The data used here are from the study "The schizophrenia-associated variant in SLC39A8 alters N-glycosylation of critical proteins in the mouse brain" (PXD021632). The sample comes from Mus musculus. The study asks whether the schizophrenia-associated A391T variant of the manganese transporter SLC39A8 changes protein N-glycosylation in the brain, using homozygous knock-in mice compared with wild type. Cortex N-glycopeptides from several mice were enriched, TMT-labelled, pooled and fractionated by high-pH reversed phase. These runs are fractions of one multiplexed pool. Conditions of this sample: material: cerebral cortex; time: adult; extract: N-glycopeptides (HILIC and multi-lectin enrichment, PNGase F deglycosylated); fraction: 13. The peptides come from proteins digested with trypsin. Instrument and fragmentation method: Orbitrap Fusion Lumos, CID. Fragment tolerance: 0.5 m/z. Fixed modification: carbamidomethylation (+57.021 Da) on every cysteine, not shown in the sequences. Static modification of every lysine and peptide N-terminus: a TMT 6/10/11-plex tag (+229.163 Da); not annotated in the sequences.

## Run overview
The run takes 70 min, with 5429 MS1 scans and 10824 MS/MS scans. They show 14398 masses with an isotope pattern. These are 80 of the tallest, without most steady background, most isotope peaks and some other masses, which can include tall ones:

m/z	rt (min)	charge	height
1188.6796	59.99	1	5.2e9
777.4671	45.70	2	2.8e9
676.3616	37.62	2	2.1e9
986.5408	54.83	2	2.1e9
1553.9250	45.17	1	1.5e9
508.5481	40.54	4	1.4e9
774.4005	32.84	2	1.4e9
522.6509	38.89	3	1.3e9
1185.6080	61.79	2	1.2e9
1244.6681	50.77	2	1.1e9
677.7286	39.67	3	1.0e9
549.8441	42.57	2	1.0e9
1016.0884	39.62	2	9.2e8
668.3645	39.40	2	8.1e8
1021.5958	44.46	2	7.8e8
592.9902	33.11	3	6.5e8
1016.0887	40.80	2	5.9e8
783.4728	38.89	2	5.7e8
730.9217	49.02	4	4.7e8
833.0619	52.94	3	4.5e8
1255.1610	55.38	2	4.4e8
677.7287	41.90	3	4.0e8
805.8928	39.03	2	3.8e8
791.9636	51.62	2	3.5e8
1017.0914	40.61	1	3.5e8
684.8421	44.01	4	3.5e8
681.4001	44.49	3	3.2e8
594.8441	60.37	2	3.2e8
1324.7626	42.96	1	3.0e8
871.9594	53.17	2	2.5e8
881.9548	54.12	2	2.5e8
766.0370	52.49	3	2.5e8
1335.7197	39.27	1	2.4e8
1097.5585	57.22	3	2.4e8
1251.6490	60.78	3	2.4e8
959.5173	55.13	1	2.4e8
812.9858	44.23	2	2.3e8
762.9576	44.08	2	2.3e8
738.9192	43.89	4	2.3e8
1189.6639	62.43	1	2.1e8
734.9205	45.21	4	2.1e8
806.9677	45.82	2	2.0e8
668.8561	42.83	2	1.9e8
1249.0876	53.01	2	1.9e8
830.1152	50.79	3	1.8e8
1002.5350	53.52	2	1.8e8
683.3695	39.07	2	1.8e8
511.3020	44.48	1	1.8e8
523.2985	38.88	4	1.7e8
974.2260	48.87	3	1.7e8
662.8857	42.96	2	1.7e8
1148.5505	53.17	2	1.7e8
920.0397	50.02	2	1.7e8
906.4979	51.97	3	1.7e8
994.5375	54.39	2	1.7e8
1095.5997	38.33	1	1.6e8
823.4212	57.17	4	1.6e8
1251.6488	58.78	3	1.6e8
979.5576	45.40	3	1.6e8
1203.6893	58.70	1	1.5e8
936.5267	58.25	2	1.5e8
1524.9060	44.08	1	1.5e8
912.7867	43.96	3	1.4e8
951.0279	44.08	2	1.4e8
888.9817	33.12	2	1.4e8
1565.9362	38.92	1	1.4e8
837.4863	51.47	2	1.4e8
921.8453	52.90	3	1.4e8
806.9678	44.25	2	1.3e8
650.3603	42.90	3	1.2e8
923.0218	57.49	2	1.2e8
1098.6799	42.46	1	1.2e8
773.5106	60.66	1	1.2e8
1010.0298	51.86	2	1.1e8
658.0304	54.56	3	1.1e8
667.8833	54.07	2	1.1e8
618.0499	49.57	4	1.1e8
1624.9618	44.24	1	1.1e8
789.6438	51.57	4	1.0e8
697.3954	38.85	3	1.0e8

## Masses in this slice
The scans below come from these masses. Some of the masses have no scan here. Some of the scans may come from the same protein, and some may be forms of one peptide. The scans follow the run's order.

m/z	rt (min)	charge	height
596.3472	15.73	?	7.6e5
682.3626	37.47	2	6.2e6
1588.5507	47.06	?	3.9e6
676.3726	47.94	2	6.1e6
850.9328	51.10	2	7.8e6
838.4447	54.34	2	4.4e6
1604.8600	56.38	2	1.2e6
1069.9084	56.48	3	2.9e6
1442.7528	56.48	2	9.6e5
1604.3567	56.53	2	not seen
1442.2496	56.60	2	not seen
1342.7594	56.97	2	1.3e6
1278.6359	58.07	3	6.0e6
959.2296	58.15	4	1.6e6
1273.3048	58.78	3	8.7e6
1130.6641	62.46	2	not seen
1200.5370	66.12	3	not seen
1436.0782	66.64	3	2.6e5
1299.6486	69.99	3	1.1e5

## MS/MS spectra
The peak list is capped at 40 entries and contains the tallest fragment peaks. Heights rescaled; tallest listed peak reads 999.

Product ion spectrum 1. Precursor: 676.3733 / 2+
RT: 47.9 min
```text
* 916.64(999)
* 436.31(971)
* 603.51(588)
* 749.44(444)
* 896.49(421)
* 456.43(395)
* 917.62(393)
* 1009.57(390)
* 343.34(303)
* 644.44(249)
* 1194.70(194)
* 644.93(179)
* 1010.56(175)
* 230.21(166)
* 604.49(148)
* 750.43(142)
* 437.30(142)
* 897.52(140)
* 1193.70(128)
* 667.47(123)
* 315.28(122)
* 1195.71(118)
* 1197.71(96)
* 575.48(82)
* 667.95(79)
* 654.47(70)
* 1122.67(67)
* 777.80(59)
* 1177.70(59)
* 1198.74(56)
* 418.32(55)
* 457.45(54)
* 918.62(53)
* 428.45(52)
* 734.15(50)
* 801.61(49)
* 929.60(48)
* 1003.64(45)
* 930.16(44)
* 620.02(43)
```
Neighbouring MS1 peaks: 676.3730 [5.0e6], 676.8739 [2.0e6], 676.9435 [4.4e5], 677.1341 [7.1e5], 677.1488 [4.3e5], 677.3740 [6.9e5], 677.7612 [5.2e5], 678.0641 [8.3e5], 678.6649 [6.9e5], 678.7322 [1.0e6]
Top candidate: LLFPTN[+0.9840]SSSR - very high
From: Neural cell adhesion molecule L1 (L1cam, P11627)
Identified fragments:
ion	m/z
a1	315.28
b1	343.34
y4-H2O	418.32
a2	428.45
y4	436.31
y4 isotope	437.30
b2	456.43
b2 isotope	457.45
a3	575.48
b3	603.51
b3 isotope	604.49
parent-H2O++	667.47
y7	749.44
y7 isotope	750.43
b5	801.61
y8	896.49
y8 isotope	897.52
b6	916.64
b6 isotope	917.62
b7	1003.64
y9	1009.57
y9 isotope	1010.56
b9	1177.70

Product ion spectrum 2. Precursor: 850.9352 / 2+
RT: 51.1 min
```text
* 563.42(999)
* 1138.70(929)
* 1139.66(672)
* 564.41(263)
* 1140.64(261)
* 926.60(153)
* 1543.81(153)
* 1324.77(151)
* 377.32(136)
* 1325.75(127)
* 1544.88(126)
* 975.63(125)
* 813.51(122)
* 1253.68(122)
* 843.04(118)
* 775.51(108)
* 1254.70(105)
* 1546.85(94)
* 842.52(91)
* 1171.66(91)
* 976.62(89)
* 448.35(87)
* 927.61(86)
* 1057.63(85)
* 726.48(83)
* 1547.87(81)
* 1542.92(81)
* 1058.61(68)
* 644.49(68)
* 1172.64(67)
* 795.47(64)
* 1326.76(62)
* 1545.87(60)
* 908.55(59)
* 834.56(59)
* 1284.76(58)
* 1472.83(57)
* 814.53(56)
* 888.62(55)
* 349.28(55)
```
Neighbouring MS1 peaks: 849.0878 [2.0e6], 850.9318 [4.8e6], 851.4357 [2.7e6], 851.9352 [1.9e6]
Top candidate: FAN[+0.9840]YSIMNLQNR - very high
From: Glutamate receptor ionotropic, NMDA 1 (Grin1, P35438)
Identified fragments:
ion	m/z
a1	349.28
b1	377.32
b2	448.35
b3	563.42
b3 isotope	564.41
y5	644.49
b4	726.48
y6	775.51
b5-H2O	795.47
b5	813.51
b5 isotope	814.53
y7	888.62
b6-H2O	908.55
b6	926.60
b6 isotope	927.61
y8	975.63
y8 isotope	976.62
b7	1057.63
b7 isotope	1058.61
y9	1138.70
y9 isotope	1139.66
b8	1171.66
b8 isotope	1172.64
y10	1253.68
y10 isotope	1254.70
b9	1284.76
y11	1324.77
y11 isotope	1325.75

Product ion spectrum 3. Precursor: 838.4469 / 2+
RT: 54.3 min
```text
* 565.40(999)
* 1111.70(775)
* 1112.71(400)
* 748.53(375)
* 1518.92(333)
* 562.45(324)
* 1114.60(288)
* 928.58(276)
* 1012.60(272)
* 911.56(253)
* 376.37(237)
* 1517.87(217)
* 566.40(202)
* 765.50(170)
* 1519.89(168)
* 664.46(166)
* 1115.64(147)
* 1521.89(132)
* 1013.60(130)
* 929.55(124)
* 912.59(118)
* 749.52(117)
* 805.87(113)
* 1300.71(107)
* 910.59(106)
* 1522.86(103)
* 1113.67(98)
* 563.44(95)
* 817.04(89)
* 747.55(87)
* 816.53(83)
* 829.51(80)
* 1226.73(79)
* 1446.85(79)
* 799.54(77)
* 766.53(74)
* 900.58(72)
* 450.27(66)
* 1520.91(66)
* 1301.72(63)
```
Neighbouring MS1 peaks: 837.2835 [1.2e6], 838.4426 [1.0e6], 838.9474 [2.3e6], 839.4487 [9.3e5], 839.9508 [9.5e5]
Top candidate: GYN[+0.9840]VTYWWK - very high
From: Neural cell adhesion molecule L1 (L1cam, P11627)
Identified fragments:
ion	m/z
y1	376.37
b2	450.27
y2	562.45
y2 isotope	563.44
b3	565.40
b3 isotope	566.40
b4	664.46
b5-H2O	747.55
y3	748.53
y3 isotope	749.52
b5	765.50
b5 isotope	766.53
parent-H2O++	829.51
a6	900.58
b6-H2O	910.59
y4	911.56
y4 isotope	912.59
b6	928.58
b6 isotope	929.55
y5	1012.60
y5 isotope	1013.60
y6	1111.70
y6 isotope	1112.71
b7	1114.60
b7 isotope	1115.64
y7	1226.73
b8	1300.71
b8 isotope	1301.72

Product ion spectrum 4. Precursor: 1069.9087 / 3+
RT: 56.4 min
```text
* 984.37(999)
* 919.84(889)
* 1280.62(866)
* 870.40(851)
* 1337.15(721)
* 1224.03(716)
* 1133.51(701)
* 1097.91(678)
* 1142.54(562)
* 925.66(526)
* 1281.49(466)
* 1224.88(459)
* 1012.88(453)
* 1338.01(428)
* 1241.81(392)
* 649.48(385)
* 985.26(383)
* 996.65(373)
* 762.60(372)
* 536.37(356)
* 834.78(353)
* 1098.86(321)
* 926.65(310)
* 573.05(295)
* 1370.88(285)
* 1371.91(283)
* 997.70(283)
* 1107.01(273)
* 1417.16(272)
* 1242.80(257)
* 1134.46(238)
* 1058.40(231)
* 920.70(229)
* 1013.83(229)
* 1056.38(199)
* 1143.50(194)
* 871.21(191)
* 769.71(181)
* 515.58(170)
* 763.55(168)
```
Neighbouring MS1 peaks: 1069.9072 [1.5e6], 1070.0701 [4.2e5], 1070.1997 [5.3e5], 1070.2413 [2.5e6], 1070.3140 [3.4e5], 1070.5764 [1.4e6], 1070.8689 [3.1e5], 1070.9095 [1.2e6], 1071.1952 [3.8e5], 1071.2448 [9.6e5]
Top candidate: ILTKDN[+0.9840]QTYMAVEGSTAYLLCK - moderate; else ILTKDNQ[+0.9840]TYMAVEGSTAYLLCK - very low
These differ only in where the modification sits.
From: Neural cell adhesion molecule L1 (L1cam, P11627)
Identified fragments (top candidate):
ion	m/z
b5++	515.58
y2	536.37
b6++	573.05
y3	649.48
y4	762.60
y4 isotope	763.55
b10++	834.78
b11++	870.40
b12++	919.84
y5	925.66
y5 isotope	926.65
b13++	984.37
y6	996.65
y6 isotope	997.70
b14++	1012.88
b15++	1056.38
y7 or b16-H2O++	1097.91
b16++	1107.01
b17++	1142.54
b18++	1224.03
y9	1241.81
y9 isotope	1242.80
b19++	1280.62
b20++	1337.15
y10	1370.88
y10 isotope	1371.91
b21++	1417.16

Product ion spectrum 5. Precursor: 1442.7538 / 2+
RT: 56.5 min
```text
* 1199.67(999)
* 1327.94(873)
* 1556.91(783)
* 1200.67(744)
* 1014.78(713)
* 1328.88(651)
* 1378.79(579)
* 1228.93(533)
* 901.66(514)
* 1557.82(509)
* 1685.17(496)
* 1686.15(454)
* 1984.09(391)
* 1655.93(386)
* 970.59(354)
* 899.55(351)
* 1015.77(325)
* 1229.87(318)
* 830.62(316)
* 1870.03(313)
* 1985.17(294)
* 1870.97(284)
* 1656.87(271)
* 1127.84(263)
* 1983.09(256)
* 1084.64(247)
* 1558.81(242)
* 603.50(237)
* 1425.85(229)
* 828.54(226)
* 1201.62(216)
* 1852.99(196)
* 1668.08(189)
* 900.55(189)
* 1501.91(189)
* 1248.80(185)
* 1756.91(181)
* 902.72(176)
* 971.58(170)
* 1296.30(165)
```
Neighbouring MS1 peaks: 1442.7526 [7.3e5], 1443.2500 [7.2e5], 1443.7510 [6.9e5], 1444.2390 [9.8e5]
Top candidate: YFCQAANDQN[+0.9840]NVTILANLQVK at M+1 - low; else YFCQAANDQ[+0.9840]NNVTILANLQVK at M+1 - very low; else YFCQAANDQ[+0.9840]NN[+0.9840]VTILANLQVK - very low
From: Neural cell adhesion molecule L1 (L1cam, P11627)
Identified fragments (top candidate):
ion	m/z
y3	603.50
b4	828.54
y5	830.62
b5	899.55
b5 isotope	900.55
y6	901.66
y6 isotope	902.72
b6	970.59
b6 isotope	971.58
y7	1014.78
y7 isotope	1015.77
b7	1084.64
y8	1127.84
b8	1199.67
b8 isotope	1200.67
y9	1228.93
y9 isotope	1229.87
y10	1327.94
y10 isotope	1328.88
b10-NH3	1425.85
y12 or b11	1556.91
b12	1655.93
b12 isotope	1656.87
y13-NH3	1668.08
y13	1685.17
y13 isotope	1686.15
b13	1756.91
b14-NH3	1852.99
b14	1870.03
b14 isotope	1870.97
b15	1983.09
y16	1985.17

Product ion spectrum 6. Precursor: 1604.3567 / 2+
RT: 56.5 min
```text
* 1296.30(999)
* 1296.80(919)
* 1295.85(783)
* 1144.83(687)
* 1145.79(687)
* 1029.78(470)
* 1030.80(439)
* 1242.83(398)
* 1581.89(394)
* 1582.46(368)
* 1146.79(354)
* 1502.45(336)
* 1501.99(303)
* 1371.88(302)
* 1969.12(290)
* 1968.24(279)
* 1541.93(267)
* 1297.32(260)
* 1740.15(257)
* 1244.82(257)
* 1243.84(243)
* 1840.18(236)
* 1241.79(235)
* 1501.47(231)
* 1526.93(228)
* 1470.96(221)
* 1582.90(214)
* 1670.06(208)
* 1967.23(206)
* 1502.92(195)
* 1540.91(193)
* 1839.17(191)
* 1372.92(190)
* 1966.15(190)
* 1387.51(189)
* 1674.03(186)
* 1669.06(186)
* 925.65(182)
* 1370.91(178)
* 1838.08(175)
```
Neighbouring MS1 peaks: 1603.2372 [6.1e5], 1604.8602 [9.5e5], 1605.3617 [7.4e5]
Top candidate: ILTKDN[+0.9840]QTYMAVEGSTAYLLCK - moderate
From: Neural cell adhesion molecule L1 (L1cam, P11627), if the peptide is right
Identified fragments:
ion	m/z
y5	925.65
b5	1029.78
b6	1144.83
y9	1241.79
a7	1244.82
y10	1370.91
y12	1540.91
b12	1838.08
b12 isotope	1839.17

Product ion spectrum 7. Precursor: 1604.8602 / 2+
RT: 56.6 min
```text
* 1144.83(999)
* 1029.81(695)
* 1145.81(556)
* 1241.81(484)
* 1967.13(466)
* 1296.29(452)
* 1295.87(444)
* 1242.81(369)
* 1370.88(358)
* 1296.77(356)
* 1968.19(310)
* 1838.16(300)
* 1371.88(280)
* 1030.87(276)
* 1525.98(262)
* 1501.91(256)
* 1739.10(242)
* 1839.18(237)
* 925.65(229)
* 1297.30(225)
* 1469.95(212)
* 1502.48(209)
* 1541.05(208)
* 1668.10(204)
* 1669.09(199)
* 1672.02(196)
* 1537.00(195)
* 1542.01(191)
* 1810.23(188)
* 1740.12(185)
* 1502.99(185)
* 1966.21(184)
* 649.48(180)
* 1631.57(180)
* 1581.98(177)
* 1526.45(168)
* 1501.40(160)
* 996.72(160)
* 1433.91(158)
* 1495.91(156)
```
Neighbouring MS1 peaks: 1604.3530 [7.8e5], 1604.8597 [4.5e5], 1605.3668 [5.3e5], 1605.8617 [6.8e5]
Top candidate: ILTKDN[+0.9840]QTYMAVEGSTAYLLCK at M+1 - high
From: Neural cell adhesion molecule L1 (L1cam, P11627)
Identified fragments:
ion	m/z
y3	649.48
y5	925.65
y6	996.72
b5	1029.81
b5 isotope	1030.87
b6	1144.83
b6 isotope	1145.81
y9	1241.81
y9 isotope	1242.81
y10	1370.88
y10 isotope	1371.88
y11	1469.95
b9	1537.00
y12	1541.05
y12 isotope	1542.01
b10	1668.10
b10 isotope	1669.09
y13	1672.02
b11	1739.10
b11 isotope	1740.12
b12	1838.16
b12 isotope	1839.18
b13	1967.13
b13 isotope	1968.19

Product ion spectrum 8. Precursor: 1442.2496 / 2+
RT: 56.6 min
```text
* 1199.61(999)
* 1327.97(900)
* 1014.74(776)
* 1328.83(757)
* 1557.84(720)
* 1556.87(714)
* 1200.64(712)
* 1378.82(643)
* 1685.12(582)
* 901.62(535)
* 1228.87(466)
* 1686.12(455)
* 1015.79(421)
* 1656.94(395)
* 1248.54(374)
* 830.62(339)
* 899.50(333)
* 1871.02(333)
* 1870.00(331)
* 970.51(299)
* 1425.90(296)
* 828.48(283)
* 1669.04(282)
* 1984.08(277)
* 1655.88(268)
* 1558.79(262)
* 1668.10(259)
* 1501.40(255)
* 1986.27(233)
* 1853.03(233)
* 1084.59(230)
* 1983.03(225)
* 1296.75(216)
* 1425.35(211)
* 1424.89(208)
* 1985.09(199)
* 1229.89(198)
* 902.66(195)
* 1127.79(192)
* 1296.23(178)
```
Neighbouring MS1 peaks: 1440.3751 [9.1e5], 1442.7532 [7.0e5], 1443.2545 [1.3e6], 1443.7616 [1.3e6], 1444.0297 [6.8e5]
Top candidate: YFCQAANDQNN[+0.9840]VTILANLQVK - moderate; else YFCQAANDQ[+0.9840]NNVTILANLQVK - very low; else YFCQAANDQN[+0.9840]NVTILANLQVK - very low
These differ only in where the modification sits.
From: Neural cell adhesion molecule L1 (L1cam, P11627)
Identified fragments (top candidate):
ion	m/z
b4	828.48
y5	830.62
b5	899.50
y6	901.62
y6 isotope	902.66
b6	970.51
y7	1014.74
y7 isotope	1015.79
b7	1084.59
y8	1127.79
b8	1199.61
b8 isotope	1200.64
y9	1228.87
y9 isotope	1229.89
y10	1327.97
y10 isotope	1328.83
y11-NH3	1425.90
y12 or b11	1556.87
b12	1655.88
y13-NH3	1668.10
y13-NH3 isotope	1669.04
y13	1685.12
y13 isotope	1686.12
b14-NH3	1853.03
b14	1870.00
b14 isotope	1871.02
b15	1983.03
b15 isotope	1984.08

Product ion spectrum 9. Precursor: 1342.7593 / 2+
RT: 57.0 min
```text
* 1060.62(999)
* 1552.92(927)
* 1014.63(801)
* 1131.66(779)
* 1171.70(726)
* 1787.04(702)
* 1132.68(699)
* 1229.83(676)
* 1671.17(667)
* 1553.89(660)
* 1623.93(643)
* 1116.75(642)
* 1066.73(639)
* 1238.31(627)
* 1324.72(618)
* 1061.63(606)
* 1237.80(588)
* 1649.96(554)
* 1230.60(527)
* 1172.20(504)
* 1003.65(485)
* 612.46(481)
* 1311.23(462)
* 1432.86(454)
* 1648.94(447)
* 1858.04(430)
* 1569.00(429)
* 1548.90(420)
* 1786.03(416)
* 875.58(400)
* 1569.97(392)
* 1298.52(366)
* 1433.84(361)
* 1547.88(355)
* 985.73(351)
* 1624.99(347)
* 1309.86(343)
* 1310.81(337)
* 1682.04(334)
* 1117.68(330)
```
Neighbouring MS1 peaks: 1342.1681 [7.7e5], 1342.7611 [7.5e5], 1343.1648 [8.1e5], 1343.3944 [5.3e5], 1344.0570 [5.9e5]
Top candidate: IPGN[+0.9840]LSSDTQVLLLQSNNIAK - moderate; else IPGNLSSDTEVLLLQSNNIAK - very low
Another sequence also explains some of the peaks.
From: Leucine-rich repeat neuronal protein 1 (Lrrn1, Q61809), if the peptide is right
Identified fragments (top candidate):
ion	m/z
b4	612.46
y6	875.58
y7	1003.65
b8	1014.63
y8	1116.75
y8 isotope	1117.68
y20++	1171.70
y9	1229.83
b13	1569.00
y13	1671.17
b14	1682.04
y14	1786.03

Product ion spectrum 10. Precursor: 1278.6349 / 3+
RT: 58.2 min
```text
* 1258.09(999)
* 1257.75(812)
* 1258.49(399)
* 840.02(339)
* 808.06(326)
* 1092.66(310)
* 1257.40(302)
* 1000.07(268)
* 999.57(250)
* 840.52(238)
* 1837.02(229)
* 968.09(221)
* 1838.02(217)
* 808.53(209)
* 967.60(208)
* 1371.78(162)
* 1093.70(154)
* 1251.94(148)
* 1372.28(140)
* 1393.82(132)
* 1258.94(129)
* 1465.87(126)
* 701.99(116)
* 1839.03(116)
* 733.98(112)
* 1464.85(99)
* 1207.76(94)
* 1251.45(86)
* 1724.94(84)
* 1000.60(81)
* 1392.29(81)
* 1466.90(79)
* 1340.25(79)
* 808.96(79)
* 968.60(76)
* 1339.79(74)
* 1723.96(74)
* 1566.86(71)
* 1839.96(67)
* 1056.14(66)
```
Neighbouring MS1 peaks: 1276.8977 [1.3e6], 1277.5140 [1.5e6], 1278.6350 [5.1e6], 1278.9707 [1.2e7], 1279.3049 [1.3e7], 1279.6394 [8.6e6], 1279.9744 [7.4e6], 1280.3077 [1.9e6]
Top candidate: EGGTM[+15.9949]ALFGKPDFGN[+0.9840]ISATAGEN[+0.9840]YSVVSWVPR - high
From: Neural cell adhesion molecule L1 (L1cam, P11627)
Identified fragments:
ion	m/z
b10++	733.98
b12++	840.02
y18-H2O++	967.60
b15++	999.57
b16++	1056.14
y9	1092.66
y9 isotope	1093.70
y10	1207.76
b23++	1371.78
y12	1393.82
y13	1464.85
y16	1723.96
y16 isotope	1724.94
y17	1837.02
y17 isotope	1838.02

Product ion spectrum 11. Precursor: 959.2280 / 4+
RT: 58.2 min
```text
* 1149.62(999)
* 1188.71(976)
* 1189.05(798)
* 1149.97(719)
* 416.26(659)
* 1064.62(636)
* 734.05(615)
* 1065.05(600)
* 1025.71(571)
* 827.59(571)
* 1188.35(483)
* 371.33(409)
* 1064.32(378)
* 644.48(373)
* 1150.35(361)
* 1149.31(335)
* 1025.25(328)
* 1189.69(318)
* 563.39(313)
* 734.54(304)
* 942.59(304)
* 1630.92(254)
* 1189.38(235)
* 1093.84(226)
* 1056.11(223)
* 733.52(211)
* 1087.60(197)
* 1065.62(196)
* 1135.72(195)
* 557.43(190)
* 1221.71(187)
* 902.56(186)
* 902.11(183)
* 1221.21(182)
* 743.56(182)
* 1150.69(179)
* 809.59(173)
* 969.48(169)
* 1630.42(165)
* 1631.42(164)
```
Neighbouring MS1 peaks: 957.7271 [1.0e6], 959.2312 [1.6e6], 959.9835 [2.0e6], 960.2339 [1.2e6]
Top candidate: EGGTM[+15.9949]ALFGKPDFGN[+0.9840]ISATAGEN[+0.9840]YSVVSWVPR - very low; else EGGTM[+15.9949]ALFGKPDFGN[+0.9840]ISATAGENYSVVSWVPR at M+1 - very low
Deamidation and a 13C precursor both add about 1 Da.
From: Neural cell adhesion molecule L1 (L1cam, P11627), if the peptide is right
Identified fragments (top candidate):
ion	m/z
y3	371.33
b2	416.26
y4	557.43
y5	644.48
b10++	734.05
y6	743.56
b16++	1056.11
y28+++	1087.60
b20++	1221.21
b28-H2O++	1630.42

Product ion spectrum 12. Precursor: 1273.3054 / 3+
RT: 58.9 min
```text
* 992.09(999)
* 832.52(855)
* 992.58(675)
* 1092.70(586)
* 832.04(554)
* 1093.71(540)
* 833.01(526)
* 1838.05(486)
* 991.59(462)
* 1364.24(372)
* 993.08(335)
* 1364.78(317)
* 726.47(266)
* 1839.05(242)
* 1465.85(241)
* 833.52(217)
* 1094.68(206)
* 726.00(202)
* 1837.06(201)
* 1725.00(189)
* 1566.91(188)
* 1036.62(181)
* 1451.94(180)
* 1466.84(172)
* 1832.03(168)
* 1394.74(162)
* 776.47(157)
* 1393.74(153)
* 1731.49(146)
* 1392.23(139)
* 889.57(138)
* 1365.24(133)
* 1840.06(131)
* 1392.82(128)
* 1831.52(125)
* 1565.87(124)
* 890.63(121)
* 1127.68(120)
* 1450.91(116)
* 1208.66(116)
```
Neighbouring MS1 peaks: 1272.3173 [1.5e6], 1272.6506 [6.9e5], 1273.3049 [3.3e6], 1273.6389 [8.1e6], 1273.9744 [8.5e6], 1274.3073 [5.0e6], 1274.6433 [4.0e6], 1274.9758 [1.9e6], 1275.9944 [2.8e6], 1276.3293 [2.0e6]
Compared with scan 10, the neutral mass is about 15.99 Da lighter. The peaks in common include that scan's y9, y12 and y17. Shifted by that mass, divided by the ion's charge: that scan's b10++ to 726.00, b12++ to 832.04, b15++ to 991.59.
Top candidate: EGGTMALFGKPDFGN[+0.9840]ISATAGEN[+0.9840]YSVVSWVPR - moderate
From: Neural cell adhesion molecule L1 (L1cam, P11627), if the peptide is right
Identified fragments:
ion	m/z
b10++	726.00
b6	776.47
b12++	832.04
b7	889.57
b15++	991.59
b8	1036.62
y9	1092.70
y12	1393.74
y12 isotope	1394.74
b10	1450.91
y14	1565.87
y17	1837.06

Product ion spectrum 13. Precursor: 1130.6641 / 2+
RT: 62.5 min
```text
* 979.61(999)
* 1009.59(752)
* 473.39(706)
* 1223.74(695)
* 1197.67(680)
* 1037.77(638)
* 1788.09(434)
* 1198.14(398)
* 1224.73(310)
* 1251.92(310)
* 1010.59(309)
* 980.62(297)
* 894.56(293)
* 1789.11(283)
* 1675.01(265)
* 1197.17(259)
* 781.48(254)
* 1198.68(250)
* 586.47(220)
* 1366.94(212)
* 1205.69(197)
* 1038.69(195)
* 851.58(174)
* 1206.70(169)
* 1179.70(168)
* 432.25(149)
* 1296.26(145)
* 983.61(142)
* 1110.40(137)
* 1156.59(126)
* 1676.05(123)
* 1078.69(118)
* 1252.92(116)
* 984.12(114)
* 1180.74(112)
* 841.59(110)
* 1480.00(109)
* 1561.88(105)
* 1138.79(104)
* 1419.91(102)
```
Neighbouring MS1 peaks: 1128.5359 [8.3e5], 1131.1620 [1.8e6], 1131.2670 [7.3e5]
Top candidate: SN[+0.9840]YSVIDLTPVAAILPK - high
From: Bis(5'-adenosyl)-triphosphatase enpp4 (Enpp4, Q8BTJ4)
Identified fragments:
ion	m/z
b2	432.25
y2	473.39
y3	586.47
b5	781.48
y6	841.59
b6	894.56
b7	1009.59
b7 isotope	1010.59
y8	1037.77
y8 isotope	1038.69
y9	1138.79
b9-H2O	1205.69
b9	1223.74
b9 isotope	1224.73
y10	1251.92
y10 isotope	1252.92
y11	1366.94
b11	1419.91
y12	1480.00
b13	1561.88
b14	1675.01
b14 isotope	1676.05
b15	1788.09
b15 isotope	1789.11

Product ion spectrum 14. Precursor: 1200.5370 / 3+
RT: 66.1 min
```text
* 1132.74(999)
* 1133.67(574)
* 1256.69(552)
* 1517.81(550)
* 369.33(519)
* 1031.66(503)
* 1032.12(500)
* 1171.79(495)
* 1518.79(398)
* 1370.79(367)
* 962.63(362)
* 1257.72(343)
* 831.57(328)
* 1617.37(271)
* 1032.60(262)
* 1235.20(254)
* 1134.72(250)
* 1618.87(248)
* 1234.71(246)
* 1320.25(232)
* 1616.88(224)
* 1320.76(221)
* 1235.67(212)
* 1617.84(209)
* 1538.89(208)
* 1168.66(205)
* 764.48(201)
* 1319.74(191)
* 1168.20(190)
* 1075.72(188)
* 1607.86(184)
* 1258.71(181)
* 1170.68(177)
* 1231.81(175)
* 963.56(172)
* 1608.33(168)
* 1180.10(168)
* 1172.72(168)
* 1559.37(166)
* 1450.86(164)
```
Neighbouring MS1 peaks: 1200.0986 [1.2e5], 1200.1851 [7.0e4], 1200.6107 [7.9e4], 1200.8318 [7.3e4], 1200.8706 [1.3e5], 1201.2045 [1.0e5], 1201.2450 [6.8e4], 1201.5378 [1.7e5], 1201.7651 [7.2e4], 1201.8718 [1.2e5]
Top candidate: GFAFDCDDVNFTTDNLCFVGLMSM[+15.9949]IDPPR - moderate; else GFAFDCDDVNFTTDNLCFVGLM[+15.9949]SMIDPPR - very low
These differ only in where the modification sits.
From: Sodium/potassium-transporting ATPase subunit alpha-3 (Atp1a3, Q6PIC6)
Identified fragments (top candidate):
ion	m/z
y3	369.33
y7	831.57
y8	962.63
y8 isotope	963.56
b16++	1031.66
y9	1075.72
y10	1132.74
y10 isotope	1133.67
y11	1231.81
b19++	1234.71
b9	1256.69
b9 isotope	1257.72
b21++	1319.74
b10	1370.79
b11	1517.81
b11 isotope	1518.79
y13	1538.89
b12	1618.87

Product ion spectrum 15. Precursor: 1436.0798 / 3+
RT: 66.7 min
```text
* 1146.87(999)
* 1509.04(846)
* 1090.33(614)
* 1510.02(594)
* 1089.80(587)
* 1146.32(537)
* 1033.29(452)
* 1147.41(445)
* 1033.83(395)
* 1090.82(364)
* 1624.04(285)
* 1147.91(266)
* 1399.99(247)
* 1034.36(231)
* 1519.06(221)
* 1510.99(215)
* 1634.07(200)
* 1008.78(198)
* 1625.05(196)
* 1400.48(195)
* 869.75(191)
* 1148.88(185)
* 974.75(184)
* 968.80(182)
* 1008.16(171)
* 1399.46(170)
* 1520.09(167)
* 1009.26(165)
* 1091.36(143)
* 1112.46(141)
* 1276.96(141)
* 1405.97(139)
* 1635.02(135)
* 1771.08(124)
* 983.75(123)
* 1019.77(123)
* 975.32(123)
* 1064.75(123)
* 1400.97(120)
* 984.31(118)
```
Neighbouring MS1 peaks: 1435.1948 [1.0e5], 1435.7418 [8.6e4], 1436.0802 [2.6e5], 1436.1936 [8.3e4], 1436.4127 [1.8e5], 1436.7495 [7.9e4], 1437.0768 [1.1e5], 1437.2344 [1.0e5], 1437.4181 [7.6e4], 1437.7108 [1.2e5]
Top candidate: HLEEPLSLQELDTSSGVLLPFFDPDTNIVYLCGK at M+1 - high
From: Coronin-1A (Coro1a, O89053)
Identified fragments:
ion	m/z
y5	869.75
y6	968.80
b16++	983.75
y15++	1008.16
b17++	1033.29
y16++ or y7-NH3	1064.75
b18++	1089.80
y17-H2O++	1112.46
b19++	1146.32
b9	1276.96
b23++	1399.46
b10	1405.97
y11	1509.04
y11 isotope	1510.02
b11	1519.06
b11 isotope	1520.09
y12	1624.04
y12 isotope	1625.05
b12	1634.07
b12 isotope	1635.02
y13	1771.08

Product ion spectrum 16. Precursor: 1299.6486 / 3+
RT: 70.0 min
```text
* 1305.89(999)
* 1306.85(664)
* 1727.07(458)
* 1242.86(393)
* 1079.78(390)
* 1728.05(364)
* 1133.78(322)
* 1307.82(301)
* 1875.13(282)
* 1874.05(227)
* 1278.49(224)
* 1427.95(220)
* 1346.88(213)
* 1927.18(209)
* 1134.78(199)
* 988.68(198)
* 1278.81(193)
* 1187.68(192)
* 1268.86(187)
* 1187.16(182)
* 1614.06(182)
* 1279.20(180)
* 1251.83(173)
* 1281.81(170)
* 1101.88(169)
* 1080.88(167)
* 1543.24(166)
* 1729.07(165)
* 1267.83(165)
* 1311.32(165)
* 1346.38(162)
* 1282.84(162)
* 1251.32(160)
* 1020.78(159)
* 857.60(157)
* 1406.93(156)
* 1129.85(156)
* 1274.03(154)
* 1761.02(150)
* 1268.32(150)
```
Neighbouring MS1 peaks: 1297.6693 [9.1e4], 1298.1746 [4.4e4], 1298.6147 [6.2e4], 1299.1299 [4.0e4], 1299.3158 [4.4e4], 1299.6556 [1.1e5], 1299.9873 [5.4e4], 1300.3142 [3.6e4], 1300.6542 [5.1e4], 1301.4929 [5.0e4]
Top candidate: DALAQEYLM[+15.9949]ECIIQVFPDEFHLQTLNPFLR at M+1 - very low; else DALAQEYLM[+15.9949]ECIIQ[+0.9840]VFPDEFHLQTLNPFLR - very low
Deamidation and a 13C precursor both add about 1 Da.
From: Vacuolar protein sorting-associated protein 35 (Vps35, Q9EQH3), if the peptide is right
Identified fragments (top candidate):
ion	m/z
b6	857.60
y8	988.68
b7	1020.78
y9	1101.88
b8	1133.78
b8 isotope	1134.78
y14	1727.07
y14 isotope	1728.05
y15	1874.05
y15 isotope	1875.13

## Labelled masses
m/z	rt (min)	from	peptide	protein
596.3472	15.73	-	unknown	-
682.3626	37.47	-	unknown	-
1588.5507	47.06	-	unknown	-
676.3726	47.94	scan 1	LLFPTN[+0.9840]SSSR	L1cam
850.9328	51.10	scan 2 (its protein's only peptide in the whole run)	FAN[+0.9840]YSIMNLQNR	Grin1 (rests on one peptide)
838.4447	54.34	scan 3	GYN[+0.9840]VTYWWK	L1cam
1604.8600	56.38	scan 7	ILTKDN[+0.9840]QTYMAVEGSTAYLLCK at M+1	L1cam
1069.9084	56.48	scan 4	ILTKDN[+0.9840]QTYMAVEGSTAYLLCK (site uncertain)	L1cam
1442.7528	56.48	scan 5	YFCQAANDQN[+0.9840]NVTILANLQVK at M+1 (modification uncertain)	L1cam
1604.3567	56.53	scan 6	ILTKDN[+0.9840]QTYMAVEGSTAYLLCK (uncertain)	L1cam, if the peptide is right
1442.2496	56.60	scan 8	YFCQAANDQNN[+0.9840]VTILANLQVK (site uncertain)	L1cam
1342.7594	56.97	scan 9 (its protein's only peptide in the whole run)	IPGN[+0.9840]LSSDTQVLLLQSNNIAK (uncertain)	Lrrn1, if the peptide is right (rests on one peptide)
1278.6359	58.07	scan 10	EGGTM[+15.9949]ALFGKPDFGN[+0.9840]ISATAGEN[+0.9840]YSVVSWVPR	L1cam
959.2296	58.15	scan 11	EGGTM[+15.9949]ALFGKPDFGN[+0.9840]ISATAGEN[+0.9840]YSVVSWVPR (only a guess)	L1cam, if the peptide is right
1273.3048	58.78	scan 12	EGGTMALFGKPDFGN[+0.9840]ISATAGEN[+0.9840]YSVVSWVPR (uncertain)	L1cam, if the peptide is right
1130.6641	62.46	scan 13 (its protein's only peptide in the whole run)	SN[+0.9840]YSVIDLTPVAAILPK	Enpp4 (rests on one peptide)
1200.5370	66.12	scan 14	GFAFDCDDVNFTTDNLCFVGLMSM[+15.9949]IDPPR (site uncertain)	Atp1a3
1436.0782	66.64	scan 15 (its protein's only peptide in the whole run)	HLEEPLSLQELDTSSGVLLPFFDPDTNIVYLCGK at M+1	Coro1a (rests on one peptide)
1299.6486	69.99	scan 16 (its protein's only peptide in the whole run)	DALAQEYLM[+15.9949]ECIIQVFPDEFHLQTLNPFLR at M+1 (only a guess)	Vps35, if the peptide is right (rests on one peptide)

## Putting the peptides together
- Scans 1, 3, 4, 5, 7, 8 and 10: 5 peptides of Neural cell adhesion molecule L1 (L1cam, P11627). These scans cover residues 241-250, 427-448, 494-514, 846-854 and 1008-1039 of its 1260 residues. Scans 6, 11 and 12 may belong here too.